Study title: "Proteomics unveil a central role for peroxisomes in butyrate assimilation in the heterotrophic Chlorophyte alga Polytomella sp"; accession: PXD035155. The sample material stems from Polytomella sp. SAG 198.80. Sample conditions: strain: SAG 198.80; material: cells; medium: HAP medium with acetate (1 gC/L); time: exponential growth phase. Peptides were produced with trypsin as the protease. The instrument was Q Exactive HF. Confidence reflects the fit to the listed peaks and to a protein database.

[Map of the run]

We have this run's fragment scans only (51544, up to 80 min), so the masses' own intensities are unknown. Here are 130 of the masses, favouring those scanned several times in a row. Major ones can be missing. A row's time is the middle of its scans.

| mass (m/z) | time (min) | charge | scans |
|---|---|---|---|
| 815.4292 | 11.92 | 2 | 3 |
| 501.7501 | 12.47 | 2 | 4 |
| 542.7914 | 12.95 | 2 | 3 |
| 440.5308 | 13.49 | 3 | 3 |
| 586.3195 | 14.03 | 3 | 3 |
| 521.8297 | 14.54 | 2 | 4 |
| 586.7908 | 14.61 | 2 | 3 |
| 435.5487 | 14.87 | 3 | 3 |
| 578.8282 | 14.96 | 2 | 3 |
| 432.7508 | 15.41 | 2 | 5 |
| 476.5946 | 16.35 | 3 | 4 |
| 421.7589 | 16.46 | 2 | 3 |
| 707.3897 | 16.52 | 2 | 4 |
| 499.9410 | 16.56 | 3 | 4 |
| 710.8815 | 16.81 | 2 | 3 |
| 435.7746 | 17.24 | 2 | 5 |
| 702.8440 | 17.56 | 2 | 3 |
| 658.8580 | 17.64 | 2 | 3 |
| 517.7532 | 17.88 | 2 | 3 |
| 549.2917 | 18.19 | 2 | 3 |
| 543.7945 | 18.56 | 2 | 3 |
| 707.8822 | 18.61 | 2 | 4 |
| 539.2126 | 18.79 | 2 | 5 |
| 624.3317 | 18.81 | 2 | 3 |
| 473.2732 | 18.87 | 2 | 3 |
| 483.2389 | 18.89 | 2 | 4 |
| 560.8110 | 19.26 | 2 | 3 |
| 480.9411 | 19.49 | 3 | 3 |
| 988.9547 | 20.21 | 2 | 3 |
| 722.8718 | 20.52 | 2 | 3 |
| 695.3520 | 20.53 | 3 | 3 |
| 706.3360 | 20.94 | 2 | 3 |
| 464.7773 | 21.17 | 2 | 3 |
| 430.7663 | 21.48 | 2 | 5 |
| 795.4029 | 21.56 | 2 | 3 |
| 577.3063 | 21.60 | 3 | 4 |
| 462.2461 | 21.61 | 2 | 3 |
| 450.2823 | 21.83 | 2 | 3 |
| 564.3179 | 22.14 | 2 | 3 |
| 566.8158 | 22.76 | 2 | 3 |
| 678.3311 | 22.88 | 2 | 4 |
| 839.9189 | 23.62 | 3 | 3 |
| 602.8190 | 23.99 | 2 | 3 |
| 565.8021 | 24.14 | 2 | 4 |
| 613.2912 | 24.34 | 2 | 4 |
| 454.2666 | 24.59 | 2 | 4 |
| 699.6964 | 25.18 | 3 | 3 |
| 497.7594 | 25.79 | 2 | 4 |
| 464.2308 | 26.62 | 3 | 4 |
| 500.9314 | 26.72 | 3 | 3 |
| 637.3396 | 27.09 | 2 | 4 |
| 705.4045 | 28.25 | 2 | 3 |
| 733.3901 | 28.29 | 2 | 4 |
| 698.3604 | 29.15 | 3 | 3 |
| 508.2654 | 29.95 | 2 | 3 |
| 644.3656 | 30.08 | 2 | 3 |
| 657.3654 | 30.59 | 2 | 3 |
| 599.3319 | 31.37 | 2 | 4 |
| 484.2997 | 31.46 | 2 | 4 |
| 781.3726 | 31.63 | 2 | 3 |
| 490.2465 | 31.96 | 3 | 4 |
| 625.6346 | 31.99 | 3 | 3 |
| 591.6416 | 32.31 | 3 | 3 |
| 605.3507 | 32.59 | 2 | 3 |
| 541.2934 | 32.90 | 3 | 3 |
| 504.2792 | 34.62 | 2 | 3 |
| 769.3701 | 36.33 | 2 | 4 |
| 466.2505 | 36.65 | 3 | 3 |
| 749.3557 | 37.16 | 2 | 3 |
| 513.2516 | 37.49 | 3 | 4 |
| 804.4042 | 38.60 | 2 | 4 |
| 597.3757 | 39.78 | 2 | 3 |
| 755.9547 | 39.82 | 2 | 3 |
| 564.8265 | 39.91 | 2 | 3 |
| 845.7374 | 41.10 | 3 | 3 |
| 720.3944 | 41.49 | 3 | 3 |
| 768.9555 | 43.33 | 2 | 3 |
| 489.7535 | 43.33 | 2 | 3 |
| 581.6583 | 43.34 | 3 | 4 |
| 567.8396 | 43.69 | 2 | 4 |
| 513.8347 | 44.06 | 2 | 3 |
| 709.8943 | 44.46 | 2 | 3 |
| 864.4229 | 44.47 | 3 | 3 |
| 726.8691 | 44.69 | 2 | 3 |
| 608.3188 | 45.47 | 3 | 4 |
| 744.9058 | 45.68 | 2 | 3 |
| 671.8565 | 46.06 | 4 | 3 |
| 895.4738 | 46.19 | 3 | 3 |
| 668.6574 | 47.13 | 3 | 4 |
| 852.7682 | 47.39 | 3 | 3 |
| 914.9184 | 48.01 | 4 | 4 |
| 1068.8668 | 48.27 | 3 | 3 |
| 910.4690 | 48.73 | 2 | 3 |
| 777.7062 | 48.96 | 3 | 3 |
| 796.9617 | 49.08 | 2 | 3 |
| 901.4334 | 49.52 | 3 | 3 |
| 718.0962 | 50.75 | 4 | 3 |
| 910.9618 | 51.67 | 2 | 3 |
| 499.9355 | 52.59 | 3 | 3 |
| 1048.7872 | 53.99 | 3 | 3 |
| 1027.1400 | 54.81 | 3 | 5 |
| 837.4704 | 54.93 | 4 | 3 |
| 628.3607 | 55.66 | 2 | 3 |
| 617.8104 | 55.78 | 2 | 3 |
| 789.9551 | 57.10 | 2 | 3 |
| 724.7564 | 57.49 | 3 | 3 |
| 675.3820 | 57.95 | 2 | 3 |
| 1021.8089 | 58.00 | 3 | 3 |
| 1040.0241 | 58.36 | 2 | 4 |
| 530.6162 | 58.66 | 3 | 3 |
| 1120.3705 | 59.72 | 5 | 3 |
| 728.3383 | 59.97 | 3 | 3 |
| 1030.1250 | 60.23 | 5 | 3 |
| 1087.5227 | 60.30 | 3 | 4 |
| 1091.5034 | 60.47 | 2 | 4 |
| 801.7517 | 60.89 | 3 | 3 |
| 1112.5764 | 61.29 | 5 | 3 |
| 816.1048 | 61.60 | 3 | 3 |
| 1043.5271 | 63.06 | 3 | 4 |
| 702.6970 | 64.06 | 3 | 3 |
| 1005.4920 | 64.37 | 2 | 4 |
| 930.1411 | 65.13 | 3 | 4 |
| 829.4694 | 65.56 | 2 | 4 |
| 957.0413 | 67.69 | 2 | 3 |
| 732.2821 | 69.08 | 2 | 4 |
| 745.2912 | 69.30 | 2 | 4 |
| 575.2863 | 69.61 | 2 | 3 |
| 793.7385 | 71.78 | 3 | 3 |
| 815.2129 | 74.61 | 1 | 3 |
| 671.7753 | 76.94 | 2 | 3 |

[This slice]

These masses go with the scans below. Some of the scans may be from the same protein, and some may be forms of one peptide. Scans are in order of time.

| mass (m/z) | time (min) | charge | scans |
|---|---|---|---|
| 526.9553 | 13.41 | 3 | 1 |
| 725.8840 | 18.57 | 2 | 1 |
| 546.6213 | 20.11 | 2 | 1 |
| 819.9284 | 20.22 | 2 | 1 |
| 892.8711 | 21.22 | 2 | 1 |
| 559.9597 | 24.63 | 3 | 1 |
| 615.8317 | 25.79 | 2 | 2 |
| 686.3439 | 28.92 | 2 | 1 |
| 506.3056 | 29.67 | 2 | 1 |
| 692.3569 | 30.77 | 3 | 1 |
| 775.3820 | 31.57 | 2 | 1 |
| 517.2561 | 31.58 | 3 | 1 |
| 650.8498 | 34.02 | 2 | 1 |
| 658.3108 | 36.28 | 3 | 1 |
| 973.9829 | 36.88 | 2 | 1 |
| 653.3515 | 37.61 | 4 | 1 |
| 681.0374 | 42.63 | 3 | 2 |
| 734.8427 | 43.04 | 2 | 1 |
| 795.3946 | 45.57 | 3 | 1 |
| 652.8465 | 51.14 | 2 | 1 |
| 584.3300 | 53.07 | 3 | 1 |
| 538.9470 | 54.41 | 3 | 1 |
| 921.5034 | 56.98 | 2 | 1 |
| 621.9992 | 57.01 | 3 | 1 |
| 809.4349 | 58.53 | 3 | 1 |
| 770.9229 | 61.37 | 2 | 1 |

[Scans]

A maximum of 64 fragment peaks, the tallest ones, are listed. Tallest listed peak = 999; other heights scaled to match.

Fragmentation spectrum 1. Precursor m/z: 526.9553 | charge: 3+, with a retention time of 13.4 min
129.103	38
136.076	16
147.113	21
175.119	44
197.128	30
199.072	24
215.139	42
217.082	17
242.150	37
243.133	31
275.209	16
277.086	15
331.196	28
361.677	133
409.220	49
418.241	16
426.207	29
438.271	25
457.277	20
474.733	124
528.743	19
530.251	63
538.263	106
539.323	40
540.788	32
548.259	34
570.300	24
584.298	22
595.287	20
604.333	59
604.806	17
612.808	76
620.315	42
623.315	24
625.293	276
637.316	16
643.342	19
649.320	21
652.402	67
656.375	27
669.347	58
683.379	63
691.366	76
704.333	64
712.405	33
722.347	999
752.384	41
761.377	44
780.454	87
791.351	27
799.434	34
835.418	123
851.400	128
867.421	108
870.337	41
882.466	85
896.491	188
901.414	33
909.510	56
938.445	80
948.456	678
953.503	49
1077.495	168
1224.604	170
Assigned peaks: y(1) (147.113); y(2) (275.209); y(3) (438.271); y(4) (539.323); y(5) (652.402); y(6) (780.454); y(7) (909.510); y(9)^2+ (540.788); y(10)^2+ (584.298); y(11) (1224.604); y(11)^2+ (612.808); y(12)^2+ (669.347); b(3) (242.150); y(1)-H2O (129.103); Y immonium (136.076)
Assignment: AAVLGSGNEQLTYKK
Conf.: fairly high
Also possible: none close
From: Phosphoribosylformylglycinamidine cyclo-ligase (PPAR00522_LOCUS17058, A0A7S0VJZ2, Polytomella parva)

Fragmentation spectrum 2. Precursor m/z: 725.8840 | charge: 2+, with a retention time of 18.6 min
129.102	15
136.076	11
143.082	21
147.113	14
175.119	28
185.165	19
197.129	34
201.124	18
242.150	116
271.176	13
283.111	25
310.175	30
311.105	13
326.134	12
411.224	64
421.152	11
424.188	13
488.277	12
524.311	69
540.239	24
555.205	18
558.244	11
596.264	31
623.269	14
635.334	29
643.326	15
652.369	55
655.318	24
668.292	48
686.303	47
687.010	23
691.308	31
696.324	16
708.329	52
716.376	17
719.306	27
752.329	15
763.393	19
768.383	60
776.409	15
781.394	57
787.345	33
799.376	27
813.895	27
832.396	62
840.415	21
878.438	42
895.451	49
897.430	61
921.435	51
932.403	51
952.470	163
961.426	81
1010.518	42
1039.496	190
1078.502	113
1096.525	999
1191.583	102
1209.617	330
Compared with scan 1, this peptide measures about 128.09 Da lighter. Shared peaks include scan 1's b(3) and y(1). Shifted by that mass: scan 1's y(3) to 310.175 (y(2) here), y(4) to 411.224 (y(3) here), y(5) to 524.311 (y(4) here), y(6) to 652.369 (y(5) here), y(11) to 1096.525 (y(10) here).
Assigned peaks: y(1) (147.113); y(2) (310.175); y(3) (411.224); y(4) (524.311); y(5) (652.369); y(7) (895.451); y(8) (952.470); y(9) (1039.496); y(10) (1096.525); y(11) (1209.617); b(2) (143.082); b(3) (242.150); y(1)-H2O (129.102); y(5)-NH3 (635.334); y(6)-H2O (763.393); y(7)-NH3 (878.438); y(10)-H2O (1078.502); y(11)-H2O (1191.583); Y immonium (136.076)
Assignment: AAVLGSGNEQLTYK
Conf.: high
Also possible: none close
From: Phosphoribosylformylglycinamidine cyclo-ligase (PPAR00522_LOCUS17058, A0A7S0VJZ2, Polytomella parva)

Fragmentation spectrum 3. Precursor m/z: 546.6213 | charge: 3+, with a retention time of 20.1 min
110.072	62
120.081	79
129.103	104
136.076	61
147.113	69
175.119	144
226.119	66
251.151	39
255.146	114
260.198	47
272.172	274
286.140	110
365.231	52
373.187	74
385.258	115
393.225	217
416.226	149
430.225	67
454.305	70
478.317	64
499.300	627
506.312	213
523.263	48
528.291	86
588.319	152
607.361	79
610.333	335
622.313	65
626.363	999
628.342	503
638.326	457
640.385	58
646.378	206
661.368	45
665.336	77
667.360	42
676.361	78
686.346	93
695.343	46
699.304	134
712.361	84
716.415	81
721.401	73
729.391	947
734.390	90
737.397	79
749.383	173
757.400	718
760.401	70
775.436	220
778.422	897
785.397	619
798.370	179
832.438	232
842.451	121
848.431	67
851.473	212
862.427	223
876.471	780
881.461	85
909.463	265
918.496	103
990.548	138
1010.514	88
Assigned peaks: y(1) (175.119); y(2) (272.172); y(3) (385.258); y(4) (499.300); y(5) (628.342); y(6) (729.391); b(4) (393.225); b(5) (506.312); b(6) (607.361); b(8) (721.401); b(9) (778.422); b(10) (909.463); b(11) (1010.514); y(2)-NH3 (255.146); y(5)-H2O (610.333); y(6)-NH3 (712.361); a(2) (129.103); a(4) (365.231); a(5) (478.317); internal HI (251.151); H immonium (110.072)
Assignment: GVVHITGGGMTENIPR
Conf.: high
Also possible: none close
From: Phosphoribosylformylglycinamidine cyclo-ligase (PPAR00522_LOCUS17058, A0A7S0VJZ2, Polytomella parva)

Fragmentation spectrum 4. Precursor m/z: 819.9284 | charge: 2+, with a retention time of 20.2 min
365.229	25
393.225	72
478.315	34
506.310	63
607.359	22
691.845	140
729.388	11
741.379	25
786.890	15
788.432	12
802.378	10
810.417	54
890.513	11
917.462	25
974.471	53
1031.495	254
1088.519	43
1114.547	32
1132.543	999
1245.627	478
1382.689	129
Assigned peaks: y(6) (729.388); y(8) (917.462); y(9) (974.471); y(10) (1031.495); y(11) (1132.543); y(12) (1245.627); y(13) (1382.689); y(13)^2+ (691.845); y(14)^2+ (741.379); b(4) (393.225); b(5) (506.310); b(6) (607.359); y(11)-H2O (1114.547); a(4) (365.229); a(5) (478.315); parent-H2O^2+ (810.417)
Assignment: GVVHITGGGMTENIPR via the M+1 peak
Conf.: high
Also possible: none close
From: Phosphoribosylformylglycinamidine cyclo-ligase (PPAR00522_LOCUS17058, A0A7S0VJZ2, Polytomella parva)

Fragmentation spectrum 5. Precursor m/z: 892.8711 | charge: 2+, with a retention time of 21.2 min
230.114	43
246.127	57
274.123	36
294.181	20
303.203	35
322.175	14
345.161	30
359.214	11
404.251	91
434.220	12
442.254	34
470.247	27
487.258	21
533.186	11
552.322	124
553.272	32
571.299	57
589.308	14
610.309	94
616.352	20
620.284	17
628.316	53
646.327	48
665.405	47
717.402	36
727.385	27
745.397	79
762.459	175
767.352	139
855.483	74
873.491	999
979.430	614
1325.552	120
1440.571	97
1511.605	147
Assigned peaks: y(3) (434.220); y(5) (620.284); y(6) (767.352); y(8) (979.430); y(12) (1325.552); y(13) (1440.571); y(14) (1511.605); b(2) (274.123); b(3) (345.161); a(2) (246.127)
Assignment: C(cam)LADSSGDPDFGEVC(cam)R
Conf.: fairly high
Also possible: none close
From: Golgi apparatus protein 1 (PPAR00522_LOCUS1567, A0A7S0UQB4, Polytomella parva)

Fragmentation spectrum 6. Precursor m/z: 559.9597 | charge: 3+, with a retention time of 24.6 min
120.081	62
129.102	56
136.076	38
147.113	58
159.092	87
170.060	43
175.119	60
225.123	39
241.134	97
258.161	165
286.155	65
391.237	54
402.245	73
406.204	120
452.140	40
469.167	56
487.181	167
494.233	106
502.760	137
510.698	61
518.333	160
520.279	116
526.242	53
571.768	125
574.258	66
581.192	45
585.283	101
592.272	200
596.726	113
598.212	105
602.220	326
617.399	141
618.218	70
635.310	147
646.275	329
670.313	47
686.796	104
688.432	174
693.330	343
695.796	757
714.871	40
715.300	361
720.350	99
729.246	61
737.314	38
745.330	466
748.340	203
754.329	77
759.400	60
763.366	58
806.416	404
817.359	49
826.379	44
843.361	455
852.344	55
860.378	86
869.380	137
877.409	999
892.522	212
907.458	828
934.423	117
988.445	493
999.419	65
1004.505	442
Assigned peaks: y(1) (147.113); y(5) (518.333); y(6) (617.399); y(7) (688.432); y(9) (892.522); b(5) (602.220); b(6) (715.300); b(8) (843.361); y(1)-H2O (129.102); b(11)-H2O^2+ (571.768); b(14)-H2O^2+ (693.330); F immonium (120.081); Y immonium (136.076)
Assignment: HGEYDLAGFAVGSVKK
Conf.: high
Also possible: none close
From: Phosphoribosylformylglycinamidine cyclo-ligase (PPAR00522_LOCUS17058, A0A7S0VJZ2, Polytomella parva)

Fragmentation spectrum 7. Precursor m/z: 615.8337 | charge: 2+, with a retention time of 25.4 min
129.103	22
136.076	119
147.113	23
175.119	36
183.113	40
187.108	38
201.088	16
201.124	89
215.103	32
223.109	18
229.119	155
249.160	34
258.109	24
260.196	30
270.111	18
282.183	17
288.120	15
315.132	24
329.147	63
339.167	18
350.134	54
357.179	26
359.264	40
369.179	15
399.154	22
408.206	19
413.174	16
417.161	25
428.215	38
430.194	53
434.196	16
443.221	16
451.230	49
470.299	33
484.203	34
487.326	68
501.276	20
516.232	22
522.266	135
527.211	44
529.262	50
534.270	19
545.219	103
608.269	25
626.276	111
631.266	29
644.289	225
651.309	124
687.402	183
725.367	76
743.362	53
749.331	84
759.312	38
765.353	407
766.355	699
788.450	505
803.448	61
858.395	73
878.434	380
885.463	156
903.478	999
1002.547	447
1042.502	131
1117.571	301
Assigned peaks: y(1) (147.113); y(2) (260.196); y(3) (359.264); y(4) (487.326); y(6) (687.402); y(7) (788.450); y(8) (903.478); y(9) (1002.547); y(10) (1117.571); b(2) (229.119); y(1)-H2O (129.103); y(4)-NH3 (470.299); y(8)-H2O (885.463); a(2) (201.124); internal DV-CO (187.108); internal AE (201.088); internal DV (215.103); internal EQ (258.109); internal DTA-H2O (270.111); internal DTA (288.120); internal AEQ (329.147); internal EQV-H2O (339.167); internal EQV (357.179); internal DTAE (417.161); internal AEQV (428.215); internal TAEQ (430.194)
Assignment: LDVDTAEQVIK
Conf.: high
Also possible: none close
From: Phosphoribosylformylglycinamidine cyclo-ligase (PPAR00522_LOCUS17058, A0A7S0VJZ2, Polytomella parva)

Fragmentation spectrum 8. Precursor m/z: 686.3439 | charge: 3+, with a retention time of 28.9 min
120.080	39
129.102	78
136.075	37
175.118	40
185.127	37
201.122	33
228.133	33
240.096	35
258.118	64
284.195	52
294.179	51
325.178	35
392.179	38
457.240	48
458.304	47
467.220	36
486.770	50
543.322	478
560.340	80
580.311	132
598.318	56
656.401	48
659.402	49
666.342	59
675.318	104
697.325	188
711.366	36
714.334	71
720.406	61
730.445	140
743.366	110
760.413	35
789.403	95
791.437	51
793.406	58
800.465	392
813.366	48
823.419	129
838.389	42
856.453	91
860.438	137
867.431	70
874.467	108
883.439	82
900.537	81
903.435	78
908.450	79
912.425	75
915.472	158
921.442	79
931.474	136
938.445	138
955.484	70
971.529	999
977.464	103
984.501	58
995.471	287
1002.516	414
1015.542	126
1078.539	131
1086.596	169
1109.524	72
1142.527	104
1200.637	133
Assigned peaks: y(1) (175.118); y(5) (543.322); y(6) (656.401); y(8) (800.465); y(9) (915.472); y(10) (1002.516); b(5) (598.318); y(10)-H2O (984.501); y(18)-NH3^2+ (955.484); b(2)-H2O (240.096); b(4)-H2O (467.220); b(5)-H2O (580.311); b(7)-NH3 (838.389); b(8)-H2O (908.450)
Assignment: EQLNIQEAQSDGSLPLSAR via the M+1 peak
Conf.: low
Also possible: EQLNIQ(deam)EAQSDGSLPLSAR - very low; EQLNIQEAQ(deam)SDGSLPLSAR - very low
From: Golgi apparatus protein 1 (PPAR00522_LOCUS1567, A0A7S0UQB4, Polytomella parva)

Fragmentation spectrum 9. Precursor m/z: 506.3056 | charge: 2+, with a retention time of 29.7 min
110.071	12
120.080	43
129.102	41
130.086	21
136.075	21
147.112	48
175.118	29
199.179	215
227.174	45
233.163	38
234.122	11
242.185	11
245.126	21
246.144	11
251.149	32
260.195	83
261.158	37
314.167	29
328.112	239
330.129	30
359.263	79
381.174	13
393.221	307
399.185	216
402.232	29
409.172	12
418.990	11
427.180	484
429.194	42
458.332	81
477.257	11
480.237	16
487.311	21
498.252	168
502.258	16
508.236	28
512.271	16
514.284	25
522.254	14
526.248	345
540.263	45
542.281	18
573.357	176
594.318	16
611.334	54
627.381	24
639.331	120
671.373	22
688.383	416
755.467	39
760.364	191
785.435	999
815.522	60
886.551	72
Assigned peaks: y(1) (147.112); y(2) (260.195); y(3) (359.263); y(4) (458.332); y(5) (573.357); y(6) (688.383); y(7) (785.435); y(7)^2+ (393.221); b(2) (227.174); y(1)-H2O (129.102); y(1)-NH3 (130.086); y(2)-H2O (242.185); a(2) (199.179); internal DVV (314.167); internal PDD (328.112); internal DDV (330.129); internal PDDV (427.180); internal DDVV (429.194); internal PDDVV (526.248); internal PDDVVL (639.331)
Assignment: LLPDDVVLK
Conf.: high
Also possible: none close
From: adenylate kinase (PPAR00522_LOCUS22526, A0A7S0VMY3, Polytomella parva)

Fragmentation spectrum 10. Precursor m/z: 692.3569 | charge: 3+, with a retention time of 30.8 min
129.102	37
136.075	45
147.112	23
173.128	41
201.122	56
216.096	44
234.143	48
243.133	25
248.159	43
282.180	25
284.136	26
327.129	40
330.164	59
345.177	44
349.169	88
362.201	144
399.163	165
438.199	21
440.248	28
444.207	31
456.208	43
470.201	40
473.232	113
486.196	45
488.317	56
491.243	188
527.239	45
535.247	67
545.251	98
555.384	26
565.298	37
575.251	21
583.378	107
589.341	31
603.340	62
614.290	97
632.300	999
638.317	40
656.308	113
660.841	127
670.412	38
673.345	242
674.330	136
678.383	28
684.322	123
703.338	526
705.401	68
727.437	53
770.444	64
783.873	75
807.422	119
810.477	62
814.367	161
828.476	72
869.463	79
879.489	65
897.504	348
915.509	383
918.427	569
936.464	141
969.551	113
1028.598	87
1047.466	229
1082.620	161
Assigned peaks: y(1) (147.112); y(2) (234.143); y(3) (349.169); y(4) (535.247); y(5) (632.300); y(6) (703.338); y(8) (918.427); y(9) (1047.466); b(5) (583.378); b(6) (670.412); b(7) (727.437); b(8) (828.476); b(9) (915.509); b(10) (1028.598); y(1)-H2O (129.102); y(5)-H2O (614.290); y(7)-NH3 (814.367); b(9)-H2O (897.504); a(5) (555.384); internal SL-CO (173.128); internal SL (201.122); internal SQ (216.096); internal LE (243.133); internal PW (284.136); internal SLE (330.164); internal VSGT (345.177); internal PWD (399.163); internal APWD (470.201); internal PWDS (486.196)
Assignment: KILEVSGTSLESQAPWDSK
Conf.: high
Also possible: none close
From: Phosphoribosylformylglycinamidine cyclo-ligase (PPAR00522_LOCUS17058, A0A7S0VJZ2, Polytomella parva)

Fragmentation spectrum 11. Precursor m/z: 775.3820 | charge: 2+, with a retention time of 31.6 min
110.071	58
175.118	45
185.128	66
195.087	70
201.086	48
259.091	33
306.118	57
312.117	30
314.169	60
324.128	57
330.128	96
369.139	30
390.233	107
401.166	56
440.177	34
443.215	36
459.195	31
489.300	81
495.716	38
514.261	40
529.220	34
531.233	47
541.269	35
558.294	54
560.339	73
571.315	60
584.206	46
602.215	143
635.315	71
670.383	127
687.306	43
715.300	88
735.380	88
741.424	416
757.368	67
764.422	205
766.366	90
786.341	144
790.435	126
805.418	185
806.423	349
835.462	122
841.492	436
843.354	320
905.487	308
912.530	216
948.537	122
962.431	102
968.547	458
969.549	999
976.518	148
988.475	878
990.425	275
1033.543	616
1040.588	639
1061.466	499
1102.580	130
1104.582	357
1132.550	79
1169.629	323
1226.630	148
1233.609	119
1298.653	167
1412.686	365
Relative to scan 6, this peptide measures about 128.11 Da lighter. Shared peaks include scan 6's b(5), b(6) and b(8). Shifted by that mass: scan 6's y(5) to 390.233 (y(4) here), y(6) to 489.300 (y(5) here), y(7) to 560.339 (y(6) here), y(9) to 764.422 (y(8) here).
Assigned peaks: y(4) (390.233); y(5) (489.300); y(6) (560.339); y(8) (764.422); y(9) (835.462); y(10) (948.537); y(12) (1226.630); y(14) (1412.686); b(2) (195.087); b(3) (324.128); b(5) (602.215); b(6) (715.300); b(7) (786.341); b(8) (843.354); b(9) (990.425); b(9)^2+ (495.716); b(10) (1061.466); b(10)^2+ (531.233); b(3)-H2O (306.118); b(5)-H2O (584.206); a(6) (687.306); a(9) (962.431); parent-H2O^2+ (766.366); H immonium (110.071)
Assignment: HGEYDLAGFAVGSVK
Conf.: high
Also possible: none close
From: Phosphoribosylformylglycinamidine cyclo-ligase (PPAR00522_LOCUS17058, A0A7S0VJZ2, Polytomella parva)

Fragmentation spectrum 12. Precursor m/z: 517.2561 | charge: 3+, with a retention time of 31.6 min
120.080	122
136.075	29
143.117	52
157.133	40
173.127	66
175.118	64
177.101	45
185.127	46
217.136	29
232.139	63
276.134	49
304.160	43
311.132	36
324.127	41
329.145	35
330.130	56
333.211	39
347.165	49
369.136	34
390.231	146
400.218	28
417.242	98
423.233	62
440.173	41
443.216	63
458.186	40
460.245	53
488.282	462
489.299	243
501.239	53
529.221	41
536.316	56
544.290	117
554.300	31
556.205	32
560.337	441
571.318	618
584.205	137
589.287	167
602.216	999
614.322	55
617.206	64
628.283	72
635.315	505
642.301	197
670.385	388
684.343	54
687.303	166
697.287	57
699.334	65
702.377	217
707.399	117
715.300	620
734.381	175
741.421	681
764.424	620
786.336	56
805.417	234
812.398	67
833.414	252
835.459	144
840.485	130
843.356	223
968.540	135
Same neutral mass as scan 11, at another charge and at about the same time. The peaks in common include scan 11's b(6), b(7), b(8), y(4), y(5), y(6), y(8) and y(9).
Assigned peaks: y(3) (333.211); y(4) (390.231); y(5) (489.299); y(6) (560.337); y(7) (707.399); y(8) (764.424); y(9) (835.459); b(3) (324.127); b(5) (602.216); b(6) (715.300); b(7) (786.336); b(8) (843.356); b(5)-H2O (584.205); b(6)-H2O (697.287); a(6) (687.303); internal AGF (276.134); F immonium (120.080); Y immonium (136.075)
Assignment: HGEYDLAGFAVGSVK
Conf.: high
Also possible: none close
From: Phosphoribosylformylglycinamidine cyclo-ligase (PPAR00522_LOCUS17058, A0A7S0VJZ2, Polytomella parva)

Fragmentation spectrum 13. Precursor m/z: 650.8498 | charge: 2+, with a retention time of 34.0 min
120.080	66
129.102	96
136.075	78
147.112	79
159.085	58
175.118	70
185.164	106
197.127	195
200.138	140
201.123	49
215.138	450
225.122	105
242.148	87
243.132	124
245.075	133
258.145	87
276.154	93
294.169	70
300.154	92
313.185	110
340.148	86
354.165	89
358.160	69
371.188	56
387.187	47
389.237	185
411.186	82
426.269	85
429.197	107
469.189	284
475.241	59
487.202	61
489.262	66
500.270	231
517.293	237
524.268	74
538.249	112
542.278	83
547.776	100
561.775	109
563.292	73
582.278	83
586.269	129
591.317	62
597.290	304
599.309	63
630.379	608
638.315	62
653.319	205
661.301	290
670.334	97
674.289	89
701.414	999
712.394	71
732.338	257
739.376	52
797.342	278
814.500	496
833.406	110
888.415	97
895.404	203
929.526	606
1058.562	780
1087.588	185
Assigned peaks: y(1) (147.112); y(2) (276.154); y(3) (389.237); y(4) (517.293); y(5) (630.379); y(6) (701.414); y(7) (814.500); y(8) (929.526); y(9) (1058.562); b(2) (243.132); b(4) (487.202); y(1)-H2O (129.102); y(2)-H2O (258.145); y(4)-NH3 (500.270); b(2)-H2O (225.122); b(3)-H2O (354.165); b(4)-H2O (469.189); b(5)-H2O (582.278); a(2) (215.138); internal LQ (242.148); internal ED (245.075); internal DLA (300.154); internal ALQ (313.185); internal IED-H2O (340.148); internal IED (358.160); internal QIE (371.188); internal LALQ (426.269); internal EDLA (429.197)
Assignment: EIEDLALQIEK
Conf.: high
Also possible: none close
From: Uncharacterized protein (PPAR00522_LOCUS1220, A0A7S0UJY1, Polytomella parva)

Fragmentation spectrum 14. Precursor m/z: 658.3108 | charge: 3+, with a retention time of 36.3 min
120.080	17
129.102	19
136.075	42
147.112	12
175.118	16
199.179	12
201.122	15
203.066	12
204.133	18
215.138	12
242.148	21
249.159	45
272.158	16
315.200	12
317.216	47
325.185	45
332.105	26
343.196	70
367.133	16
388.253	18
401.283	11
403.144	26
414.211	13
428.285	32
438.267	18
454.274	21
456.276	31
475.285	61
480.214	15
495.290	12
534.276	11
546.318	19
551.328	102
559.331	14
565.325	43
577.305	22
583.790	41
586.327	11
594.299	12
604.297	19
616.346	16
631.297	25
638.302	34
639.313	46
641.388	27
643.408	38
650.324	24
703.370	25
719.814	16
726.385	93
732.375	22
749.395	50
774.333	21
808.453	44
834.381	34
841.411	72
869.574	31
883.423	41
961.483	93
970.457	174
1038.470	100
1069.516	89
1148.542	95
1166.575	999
Assigned peaks: y(1) (147.112); y(5) (726.385); y(6) (841.411); y(7) (970.457); y(8) (1069.516); y(9) (1166.575); y(9)^2+ (583.790); y(1)-H2O (129.102); y(10)-NH3^2+ (639.313); a(2) (249.159); internal SD (203.066); internal QPV (325.185); internal SDE (332.105); internal SDEA (403.144); F immonium (120.080); Y immonium (136.075)
Assignment: IYSDEAQPVEDFFREK
Conf.: fairly high
Also possible: none close
From: adenylate kinase (PPAR00522_LOCUS22526, A0A7S0VMY3, Polytomella parva)

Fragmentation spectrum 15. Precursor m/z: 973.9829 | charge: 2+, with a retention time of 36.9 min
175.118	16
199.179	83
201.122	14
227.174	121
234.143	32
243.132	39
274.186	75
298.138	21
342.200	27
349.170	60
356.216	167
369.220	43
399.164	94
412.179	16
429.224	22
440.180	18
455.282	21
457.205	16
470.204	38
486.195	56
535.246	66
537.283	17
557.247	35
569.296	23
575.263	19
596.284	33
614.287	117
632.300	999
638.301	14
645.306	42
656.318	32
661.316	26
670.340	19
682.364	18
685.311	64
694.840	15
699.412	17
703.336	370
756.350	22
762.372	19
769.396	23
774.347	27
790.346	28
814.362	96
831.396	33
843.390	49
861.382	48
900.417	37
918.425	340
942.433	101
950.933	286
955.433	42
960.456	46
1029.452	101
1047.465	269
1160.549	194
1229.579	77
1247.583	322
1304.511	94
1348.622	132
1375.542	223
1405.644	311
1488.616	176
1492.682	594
Against scan 10, this peptide measures about 128.10 Da lighter. Shared peaks include scan 10's y(2), y(3), y(4), y(5), y(6), y(8) and y(9). Shifted by that mass: that scan's b(5) to 455.282 (b(4) here).
Assigned peaks: y(2) (234.143); y(3) (349.170); y(4) (535.246); y(5) (632.300); y(6) (703.336); y(7) (831.396); y(8) (918.425); y(9) (1047.465); y(10) (1160.549); y(11) (1247.583); y(12) (1348.622); y(13) (1405.644); y(14) (1492.682); b(2) (227.174); b(3) (356.216); b(4) (455.282); y(5)-H2O (614.287); y(7)-NH3 (814.362); y(8)-H2O (900.417); y(9)-H2O (1029.452); y(11)-H2O (1229.579); a(2) (199.179); internal SL (201.122); internal LE (243.132); internal LEV (342.200); internal PWD (399.164); internal APWD (470.204); internal PWDS (486.195)
Assignment: ILEVSGTSLESQAPWDSK
Conf.: high
Also possible: none close
From: Phosphoribosylformylglycinamidine cyclo-ligase (PPAR00522_LOCUS17058, A0A7S0VJZ2, Polytomella parva)

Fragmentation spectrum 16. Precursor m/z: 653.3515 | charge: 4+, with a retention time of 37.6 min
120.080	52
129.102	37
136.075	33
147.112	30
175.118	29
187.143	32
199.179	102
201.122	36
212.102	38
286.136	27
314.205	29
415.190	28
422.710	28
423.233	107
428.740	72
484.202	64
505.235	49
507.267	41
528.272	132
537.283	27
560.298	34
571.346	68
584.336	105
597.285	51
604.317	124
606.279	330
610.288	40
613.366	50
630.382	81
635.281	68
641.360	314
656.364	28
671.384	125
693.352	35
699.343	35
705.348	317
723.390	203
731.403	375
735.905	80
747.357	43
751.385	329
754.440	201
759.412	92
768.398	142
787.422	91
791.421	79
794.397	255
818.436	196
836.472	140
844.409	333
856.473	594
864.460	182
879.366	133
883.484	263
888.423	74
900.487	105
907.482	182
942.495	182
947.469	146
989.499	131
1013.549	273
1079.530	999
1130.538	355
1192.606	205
Assigned peaks: y(1) (147.112); y(3)^2+ (187.143); y(10)^2+ (571.346); y(12)^2+ (671.384); y(13)^2+ (735.905); y(15)^2+ (864.460); b(3) (415.190); b(4) (528.272); b(5) (641.360); b(6) (754.440); b(7) (883.484); y(1)-H2O (129.102); y(14)-NH3^2+ (791.421); a(5) (613.366)
Assignment: REEILLEEQEAESVELRPSLLK
Conf.: fairly high
Also possible: none close
From: Golgi apparatus protein 1 (PPAR00522_LOCUS1567, A0A7S0UQB4, Polytomella parva)

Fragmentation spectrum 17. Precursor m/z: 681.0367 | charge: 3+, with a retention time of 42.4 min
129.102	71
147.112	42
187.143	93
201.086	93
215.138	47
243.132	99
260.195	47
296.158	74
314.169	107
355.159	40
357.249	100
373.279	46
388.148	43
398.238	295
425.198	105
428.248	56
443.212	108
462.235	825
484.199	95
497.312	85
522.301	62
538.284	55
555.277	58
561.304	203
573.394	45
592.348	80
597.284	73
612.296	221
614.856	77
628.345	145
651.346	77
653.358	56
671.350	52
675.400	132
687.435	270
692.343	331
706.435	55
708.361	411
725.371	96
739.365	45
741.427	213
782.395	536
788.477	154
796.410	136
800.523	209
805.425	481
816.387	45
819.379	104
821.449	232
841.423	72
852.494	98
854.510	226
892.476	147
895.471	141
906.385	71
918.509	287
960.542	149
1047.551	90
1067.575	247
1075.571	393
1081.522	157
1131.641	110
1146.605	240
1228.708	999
Assigned peaks: y(1) (147.112); y(2) (260.195); y(3) (373.279); y(3)^2+ (187.143); y(5) (573.394); y(6) (687.435); y(7) (800.523); y(8) (960.542); y(9) (1075.571); y(9)^2+ (538.284); y(10) (1146.605); b(7) (653.358); b(8) (782.395); b(9) (895.471); y(1)-H2O (129.102); b(12)-H2O^2+ (612.296); internal AEL-H2O (296.158); internal AEL (314.169); internal PGEA (355.159); internal LNSI (428.248); internal EAEL (443.212); internal PGEAE (484.199); internal PGEAEL (597.284)
Assignment: AVKPGEAELADC(cam)LNSIIIK
Conf.: high
Also possible: none close
From: Golgi apparatus protein 1 (PPAR00522_LOCUS1567, A0A7S0UQB4, Polytomella parva)

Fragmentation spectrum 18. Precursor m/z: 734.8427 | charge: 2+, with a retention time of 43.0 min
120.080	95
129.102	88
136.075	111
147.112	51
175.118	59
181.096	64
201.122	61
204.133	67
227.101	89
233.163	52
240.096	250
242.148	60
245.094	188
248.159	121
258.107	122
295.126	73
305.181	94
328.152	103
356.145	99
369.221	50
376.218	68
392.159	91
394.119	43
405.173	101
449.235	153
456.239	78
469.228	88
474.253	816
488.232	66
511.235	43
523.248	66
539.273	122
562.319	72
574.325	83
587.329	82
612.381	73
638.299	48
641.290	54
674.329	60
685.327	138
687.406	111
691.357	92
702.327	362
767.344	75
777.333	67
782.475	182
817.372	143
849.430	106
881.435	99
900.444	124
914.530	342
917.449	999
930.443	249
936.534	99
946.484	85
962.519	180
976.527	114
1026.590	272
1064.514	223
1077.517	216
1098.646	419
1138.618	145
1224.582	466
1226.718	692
Assigned peaks: y(1) (147.112); y(2) (204.133); y(3) (305.181); y(4) (376.218); y(5) (539.273); y(6) (702.327); y(7) (817.372); y(8) (930.443); y(9) (1077.517); y(10) (1224.582); b(2) (245.094); b(3) (392.159); b(6) (767.344); y(1)-H2O (129.102); y(6)-NH3 (685.327); b(2)-CH4SO (181.096); internal FFLD (523.248); F immonium (120.080); Y immonium (136.075)
Assignment: PM(ox)FFLDYYATGK
Conf.: high
Also possible: none close
From: Phosphoribosylformylglycinamidine cyclo-ligase (PPAR00522_LOCUS17058, A0A7S0VJZ2, Polytomella parva)

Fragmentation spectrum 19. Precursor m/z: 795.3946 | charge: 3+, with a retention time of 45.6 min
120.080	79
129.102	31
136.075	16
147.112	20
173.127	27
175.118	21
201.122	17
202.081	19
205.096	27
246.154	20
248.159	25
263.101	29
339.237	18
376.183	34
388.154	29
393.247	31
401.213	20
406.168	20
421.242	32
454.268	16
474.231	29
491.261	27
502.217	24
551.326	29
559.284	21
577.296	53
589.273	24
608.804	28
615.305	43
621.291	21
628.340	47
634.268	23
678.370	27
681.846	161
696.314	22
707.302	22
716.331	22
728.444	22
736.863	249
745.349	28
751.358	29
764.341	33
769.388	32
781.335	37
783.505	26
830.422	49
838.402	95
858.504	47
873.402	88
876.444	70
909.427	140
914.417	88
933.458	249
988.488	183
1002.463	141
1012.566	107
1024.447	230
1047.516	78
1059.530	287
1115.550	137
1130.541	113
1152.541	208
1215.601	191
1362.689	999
Assigned peaks: y(1) (147.112); y(2) (248.159); y(6) (678.370); y(7) (838.402); y(8) (909.427); y(9) (1024.447); y(10) (1152.541); y(12) (1362.689); y(12)^2+ (681.846); y(16)^2+ (933.458); b(2) (205.096); b(4) (406.168); b(6) (634.268); b(7) (781.335); y(1)-H2O (129.102); y(13)-H2O^2+ (736.863); b(4)-H2O (388.154); b(5)-NH3 (502.217); b(11)-NH3 (1215.601); internal SN (202.081); internal DF (263.101); internal PLK (339.237); internal IDF (376.183); F immonium (120.080)
Assignment: FGSNIDFLQPLKDAC(cam)TSELTK
Conf.: high
Also possible: none close
From: Golgi apparatus protein 1 (PPAR00522_LOCUS1567, A0A7S0UQB4, Polytomella parva)

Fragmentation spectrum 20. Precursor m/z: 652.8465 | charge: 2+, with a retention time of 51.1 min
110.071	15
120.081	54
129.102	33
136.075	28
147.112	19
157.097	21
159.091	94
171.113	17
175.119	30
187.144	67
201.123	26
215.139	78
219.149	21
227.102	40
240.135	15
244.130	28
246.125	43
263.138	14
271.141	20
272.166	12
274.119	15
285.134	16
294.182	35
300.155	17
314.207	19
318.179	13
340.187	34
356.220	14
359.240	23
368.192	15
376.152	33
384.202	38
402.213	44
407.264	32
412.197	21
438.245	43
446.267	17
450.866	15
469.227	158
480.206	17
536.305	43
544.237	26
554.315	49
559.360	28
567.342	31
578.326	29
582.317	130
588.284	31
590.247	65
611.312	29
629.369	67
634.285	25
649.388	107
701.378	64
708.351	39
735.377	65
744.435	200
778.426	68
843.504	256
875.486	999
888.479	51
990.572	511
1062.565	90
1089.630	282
Assigned peaks: y(1) (147.112); y(2) (294.182); y(3) (407.264); y(4) (536.305); y(5) (649.388); y(6) (778.426); y(7) (875.486); y(7)^2+ (438.245); b(2) (157.097); b(3) (244.130); b(4)-H2O (412.197); a(2) (129.102); internal PEL (340.187); internal LEL (356.220); internal PELE (469.227); F immonium (120.081); W immonium (159.091)
Assignment: VGSWPELELFK
Conf.: high
Also possible: none close
From: Phosphoribosylformylglycinamidine cyclo-ligase (PPAR00522_LOCUS17058, A0A7S0VJZ2, Polytomella parva)
Apparently also in the isolation window: TLVFVNAISALR, 2+, precursor 652.39. Ions: y(1) (175.119); b(2) (215.139); b(3) (314.207); y(3) (359.240); y(7) (744.435); y(8) (843.504); y(9) (990.572)

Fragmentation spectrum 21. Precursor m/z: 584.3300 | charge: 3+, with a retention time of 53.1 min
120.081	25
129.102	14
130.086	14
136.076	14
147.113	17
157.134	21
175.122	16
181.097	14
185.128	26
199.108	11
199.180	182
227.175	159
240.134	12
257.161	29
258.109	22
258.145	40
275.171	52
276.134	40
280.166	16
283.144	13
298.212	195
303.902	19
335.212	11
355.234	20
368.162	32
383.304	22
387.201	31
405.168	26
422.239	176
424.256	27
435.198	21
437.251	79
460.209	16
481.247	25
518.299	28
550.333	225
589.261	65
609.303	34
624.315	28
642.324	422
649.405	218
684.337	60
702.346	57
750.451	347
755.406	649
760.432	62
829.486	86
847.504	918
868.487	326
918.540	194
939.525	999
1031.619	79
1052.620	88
Assigned peaks: y(1) (175.122); y(3) (437.251); y(4) (550.333); y(5) (649.405); y(6) (750.451); y(7) (847.504); y(7)^2+ (424.256); y(8) (918.540); y(9) (1031.619); y(2)-NH3 (257.161); y(7)-H2O (829.486); b(6)-H2O (589.261); b(7)-H2O (702.346); internal GEA (258.109); internal ALL (298.212); F immonium (120.081); Y immonium (136.076)
Assignment: TTFGEALLAPTVIYVR
Conf.: high
Also possible: none close
From: Phosphoribosylformylglycinamidine cyclo-ligase (PPAR00522_LOCUS17058, A0A7S0VJZ2, Polytomella parva)

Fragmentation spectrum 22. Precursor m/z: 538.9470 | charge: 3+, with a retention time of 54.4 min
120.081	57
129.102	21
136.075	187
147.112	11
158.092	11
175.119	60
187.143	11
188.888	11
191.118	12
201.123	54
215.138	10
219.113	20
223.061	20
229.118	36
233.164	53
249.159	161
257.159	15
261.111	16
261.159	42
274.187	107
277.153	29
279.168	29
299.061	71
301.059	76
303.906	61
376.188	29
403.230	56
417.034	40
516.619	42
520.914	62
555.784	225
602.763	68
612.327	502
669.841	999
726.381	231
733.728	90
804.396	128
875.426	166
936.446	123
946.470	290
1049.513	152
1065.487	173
Assigned peaks: y(1) (175.119); y(2) (274.187); y(3) (403.230); y(9)^2+ (555.784); y(10)^2+ (612.327); y(11)^2+ (669.841); y(12)^2+ (726.381); b(2) (277.153); y(1)-NH3 (158.092); y(2)-NH3 (257.159); y(6)-NH3 (804.396); y(7)-NH3 (875.426); y(8)-NH3 (946.470); a(2) (249.159); internal FA-CO (191.118); internal LD-CO (201.123); internal FA (219.113); internal LD (229.118); internal IF-CO (233.164); internal IF (261.159); internal DIF (376.188); F immonium (120.081); Y immonium (136.075)
Assignment: YLDIFAAFRDEVR
Conf.: high
Also possible: none close
From: Uncharacterized protein (PPAR00522_LOCUS1220, A0A7S0UJY1, Polytomella parva)

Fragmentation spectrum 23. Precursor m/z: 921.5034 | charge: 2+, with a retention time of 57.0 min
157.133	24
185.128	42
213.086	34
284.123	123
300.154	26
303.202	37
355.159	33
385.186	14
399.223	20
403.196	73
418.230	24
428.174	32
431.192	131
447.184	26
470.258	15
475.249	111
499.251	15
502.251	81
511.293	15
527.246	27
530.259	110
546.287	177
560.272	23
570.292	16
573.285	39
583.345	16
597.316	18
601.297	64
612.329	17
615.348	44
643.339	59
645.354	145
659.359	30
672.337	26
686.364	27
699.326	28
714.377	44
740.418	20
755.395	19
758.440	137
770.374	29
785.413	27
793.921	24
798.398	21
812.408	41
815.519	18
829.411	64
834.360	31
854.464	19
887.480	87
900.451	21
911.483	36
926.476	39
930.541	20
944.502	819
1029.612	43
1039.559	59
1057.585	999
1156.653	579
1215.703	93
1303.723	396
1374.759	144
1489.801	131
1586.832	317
Assigned peaks: y(3) (303.202); y(4) (418.230); y(5) (475.249); y(6) (546.287); y(7) (645.354); y(8) (758.440); y(9) (887.480); y(10) (944.502); y(11) (1057.585); y(12) (1156.653); y(13) (1303.723); y(14) (1374.759); y(16) (1586.832); y(16)^2+ (793.921); b(2) (185.128); b(8) (785.413); a(2) (157.133); internal PD (213.086); internal APD (284.123); internal LGE (300.154); internal APDA (355.159); internal VLGE (399.223); internal PDAF (431.192); internal PDAFV (530.259); internal PDAFVL (643.339)
Assignment: AIAPDAFVLGEIVAGDGVK
Conf.: high
Also possible: none close
From: Phosphoribosylformylglycinamidine cyclo-ligase (PPAR00522_LOCUS17058, A0A7S0VJZ2, Polytomella parva)
Apparently also in the isolation window: VPTNDVSVVDLTVLLEK, 2+, precursor 921.02. Ions: b(5) (527.246); b(8) (812.408); y(7) (815.519); b(9) (911.483); y(9) (1029.612)

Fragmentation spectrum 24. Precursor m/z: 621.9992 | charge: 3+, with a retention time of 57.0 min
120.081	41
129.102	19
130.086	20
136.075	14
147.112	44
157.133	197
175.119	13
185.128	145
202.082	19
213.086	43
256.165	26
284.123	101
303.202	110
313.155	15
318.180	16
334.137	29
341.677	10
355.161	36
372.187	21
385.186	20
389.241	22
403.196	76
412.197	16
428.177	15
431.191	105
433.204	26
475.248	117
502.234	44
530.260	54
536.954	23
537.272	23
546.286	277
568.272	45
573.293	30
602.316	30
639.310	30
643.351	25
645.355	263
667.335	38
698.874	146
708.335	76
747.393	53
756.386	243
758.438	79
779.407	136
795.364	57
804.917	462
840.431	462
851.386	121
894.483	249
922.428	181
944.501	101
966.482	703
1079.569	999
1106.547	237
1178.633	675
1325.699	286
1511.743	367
Against scan 23, this peptide measures about 21.98 Da heavier. Recurring here: that scan's b(2), y(3), y(5), y(6), y(7) and y(8). Moved by the same mass, divided by the ion's charge: scan 23's y(10) to 966.482, y(11) to 1079.569, y(12) to 1178.633, y(13) to 1325.699, y(16)^2+ to 804.917.
Assigned peaks: y(1) (147.112); y(3) (303.202); y(5) (475.248); y(6) (546.286); y(7) (645.355); y(8) (758.438); y(10) (966.482); y(11) (1079.569); y(12) (1178.633); y(13) (1325.699); y(14)^2+ (698.874); y(15)^2+ (756.386); y(16)^2+ (804.917); y(17)^2+ (840.431); b(2) (185.128); b(3) (256.165); b(11) (1106.547); y(1)-H2O (129.102); y(1)-NH3 (130.086); a(2) (157.133); internal PD (213.086); internal APD (284.123); internal AFV (318.180); internal DAF (334.137); internal APDA (355.161); internal PDAF (431.191); internal DAFV (433.204); internal PDAFV (530.260); F immonium (120.081)
Assignment: AIAPDAFVLGEIVAGDGVK + a sodium ion in place of a proton (+21.982 Da) (site open)
Conf.: fairly high
Also possible: none close
From: Phosphoribosylformylglycinamidine cyclo-ligase (PPAR00522_LOCUS17058, A0A7S0VJZ2, Polytomella parva)

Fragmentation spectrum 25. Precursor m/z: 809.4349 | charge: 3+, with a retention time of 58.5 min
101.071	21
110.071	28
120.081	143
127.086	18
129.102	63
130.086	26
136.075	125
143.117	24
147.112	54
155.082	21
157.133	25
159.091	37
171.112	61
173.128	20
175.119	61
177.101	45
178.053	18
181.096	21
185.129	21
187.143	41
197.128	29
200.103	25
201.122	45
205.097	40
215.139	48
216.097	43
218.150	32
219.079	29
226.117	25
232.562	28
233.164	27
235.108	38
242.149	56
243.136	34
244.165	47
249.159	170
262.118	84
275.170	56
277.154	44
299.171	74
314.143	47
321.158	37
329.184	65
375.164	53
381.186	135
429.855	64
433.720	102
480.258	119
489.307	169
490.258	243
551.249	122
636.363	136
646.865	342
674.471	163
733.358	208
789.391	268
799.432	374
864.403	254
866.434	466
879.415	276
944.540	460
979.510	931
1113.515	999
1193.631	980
Assigned peaks: y(1) (147.112); y(2) (218.150); y(3) (275.170); y(5) (489.307); y(9) (944.540); b(3) (381.186); b(8) (866.434); b(8)^2+ (433.720); b(9) (979.510); b(9)^2+ (490.258); y(1)-H2O (129.102); y(1)-NH3 (130.086); y(2)-NH3 (201.122); b(14)-NH3^2+ (733.358); internal LGA (242.149); H immonium (110.071)
Assignment: KHDTVGIDLVAM(ox)SVNDIITLGAK
Conf.: fairly high
Also possible: none close
From: Phosphoribosylformylglycinamidine cyclo-ligase (PPAR00522_LOCUS17058, A0A7S0VJZ2, Polytomella parva)

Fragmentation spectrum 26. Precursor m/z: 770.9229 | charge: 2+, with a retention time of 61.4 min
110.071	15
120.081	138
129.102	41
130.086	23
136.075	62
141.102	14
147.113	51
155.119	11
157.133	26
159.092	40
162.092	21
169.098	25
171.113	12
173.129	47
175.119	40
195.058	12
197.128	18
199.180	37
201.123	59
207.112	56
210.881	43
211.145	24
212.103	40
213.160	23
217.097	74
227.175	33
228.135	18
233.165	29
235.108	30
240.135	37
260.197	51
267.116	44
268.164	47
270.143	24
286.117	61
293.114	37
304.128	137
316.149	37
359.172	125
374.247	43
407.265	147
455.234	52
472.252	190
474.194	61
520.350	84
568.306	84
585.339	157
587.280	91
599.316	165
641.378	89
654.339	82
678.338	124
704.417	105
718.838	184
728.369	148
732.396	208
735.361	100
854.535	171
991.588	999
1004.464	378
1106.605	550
Assigned peaks: y(1) (147.113); y(2) (260.197); y(3) (407.265); y(4) (520.350); y(8) (991.588); b(2) (235.108); y(1)-H2O (129.102); y(1)-NH3 (130.086); b(2)-H2O (217.097); b(3)-H2O (304.128); b(9)-NH3 (1004.464); a(2) (207.112); internal SL-CO (173.129); internal LI-CO (199.180); internal SL (201.123); internal PN (212.103); internal LI (227.175); internal SLD (316.149); internal PNF (359.172); internal PNFL (472.252); internal DPNF (474.194); internal PNFLI (585.339); F immonium (120.081)
Assignment: FSSLDPNFLIFIK
Conf.: high
Also possible: none close
From: Importin N-terminal domain-containing protein (PPAR00522_LOCUS22172, A0A7S0VQ77, Polytomella parva)

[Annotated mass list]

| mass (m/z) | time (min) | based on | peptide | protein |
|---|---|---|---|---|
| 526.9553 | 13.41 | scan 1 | AAVLGSGNEQLTYKK | Phosphoribosylformylglycinamidine cyclo-ligase (A0A7S0VJZ2) |
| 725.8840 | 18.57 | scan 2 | AAVLGSGNEQLTYK | Phosphoribosylformylglycinamidine cyclo-ligase (A0A7S0VJZ2) |
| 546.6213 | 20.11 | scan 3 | GVVHITGGGMTENIPR | Phosphoribosylformylglycinamidine cyclo-ligase (A0A7S0VJZ2) |
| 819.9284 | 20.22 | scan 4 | GVVHITGGGMTENIPR via the M+1 peak | Phosphoribosylformylglycinamidine cyclo-ligase (A0A7S0VJZ2) |
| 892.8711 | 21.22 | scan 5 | C(cam)LADSSGDPDFGEVC(cam)R | Golgi apparatus protein 1 (A0A7S0UQB4) |
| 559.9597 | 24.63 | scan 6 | HGEYDLAGFAVGSVKK | Phosphoribosylformylglycinamidine cyclo-ligase (A0A7S0VJZ2) |
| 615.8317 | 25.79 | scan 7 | LDVDTAEQVIK | Phosphoribosylformylglycinamidine cyclo-ligase (A0A7S0VJZ2) |
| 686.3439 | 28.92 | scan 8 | EQLNIQEAQSDGSLPLSAR via the M+1 peak (uncertain) | Golgi apparatus protein 1 (A0A7S0UQB4) |
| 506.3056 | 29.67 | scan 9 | LLPDDVVLK | adenylate kinase (A0A7S0VMY3) |
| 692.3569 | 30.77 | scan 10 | KILEVSGTSLESQAPWDSK | Phosphoribosylformylglycinamidine cyclo-ligase (A0A7S0VJZ2) |
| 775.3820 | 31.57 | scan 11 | HGEYDLAGFAVGSVK | Phosphoribosylformylglycinamidine cyclo-ligase (A0A7S0VJZ2) |
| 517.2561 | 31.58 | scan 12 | HGEYDLAGFAVGSVK | Phosphoribosylformylglycinamidine cyclo-ligase (A0A7S0VJZ2) |
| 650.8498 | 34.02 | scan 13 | EIEDLALQIEK | Uncharacterized protein (A0A7S0UJY1) |
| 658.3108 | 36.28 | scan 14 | IYSDEAQPVEDFFREK | adenylate kinase (A0A7S0VMY3) |
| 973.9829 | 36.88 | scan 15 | ILEVSGTSLESQAPWDSK | Phosphoribosylformylglycinamidine cyclo-ligase (A0A7S0VJZ2) |
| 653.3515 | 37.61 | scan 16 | REEILLEEQEAESVELRPSLLK | Golgi apparatus protein 1 (A0A7S0UQB4) |
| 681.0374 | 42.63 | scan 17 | AVKPGEAELADC(cam)LNSIIIK | Golgi apparatus protein 1 (A0A7S0UQB4) |
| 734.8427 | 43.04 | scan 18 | PM(ox)FFLDYYATGK | Phosphoribosylformylglycinamidine cyclo-ligase (A0A7S0VJZ2) |
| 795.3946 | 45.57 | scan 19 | FGSNIDFLQPLKDAC(cam)TSELTK | Golgi apparatus protein 1 (A0A7S0UQB4) |
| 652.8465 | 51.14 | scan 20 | VGSWPELELFK | Phosphoribosylformylglycinamidine cyclo-ligase (A0A7S0VJZ2) |
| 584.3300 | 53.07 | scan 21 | TTFGEALLAPTVIYVR | Phosphoribosylformylglycinamidine cyclo-ligase (A0A7S0VJZ2) |
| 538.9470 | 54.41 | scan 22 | YLDIFAAFRDEVR | Uncharacterized protein (A0A7S0UJY1) |
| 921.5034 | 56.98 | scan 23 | AIAPDAFVLGEIVAGDGVK | Phosphoribosylformylglycinamidine cyclo-ligase (A0A7S0VJZ2) |
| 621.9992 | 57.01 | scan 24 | AIAPDAFVLGEIVAGDGVK, carrying a sodium ion in place of a proton (+21.982 Da) at an undetermined site | Phosphoribosylformylglycinamidine cyclo-ligase (A0A7S0VJZ2) |
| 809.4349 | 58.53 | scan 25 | KHDTVGIDLVAM(ox)SVNDIITLGAK | Phosphoribosylformylglycinamidine cyclo-ligase (A0A7S0VJZ2) |
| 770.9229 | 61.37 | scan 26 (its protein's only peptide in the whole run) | FSSLDPNFLIFIK | Importin N-terminal domain-containing protein (A0A7S0VQ77) (rests on one peptide) |

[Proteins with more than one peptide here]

- Scans 1, 2, 3, 4, 6, 7, 10, 11, 12, 15, 18, 20, 21, 23, 24 and 25: 13 peptides of Phosphoribosylformylglycinamidine cyclo-ligase (PPAR00522_LOCUS17058, A0A7S0VJZ2, Polytomella parva). These scans cover residues 31-45, 100-145, 172-187, 221-255, 268-283, 295-305 and 342-360 of its 362 residues.
- Scans 5, 8, 16, 17 and 19: 5 peptides of Golgi apparatus protein 1 (PPAR00522_LOCUS1567, A0A7S0UQB4, Polytomella parva). These scans cover residues 58-76, 213-231, 416-436, 590-611 and 634-649 of its 922 residues.
- Scans 9 and 14: 2 peptides of adenylate kinase (PPAR00522_LOCUS22526, A0A7S0VMY3, Polytomella parva). These scans cover residues 92-100 and 216-231 of its 259 residues.
- Scans 13 and 22: 2 peptides of Uncharacterized protein (PPAR00522_LOCUS1220, A0A7S0UJY1, Polytomella parva). These scans cover residues 4-16 and 173-183 of its 187 residues.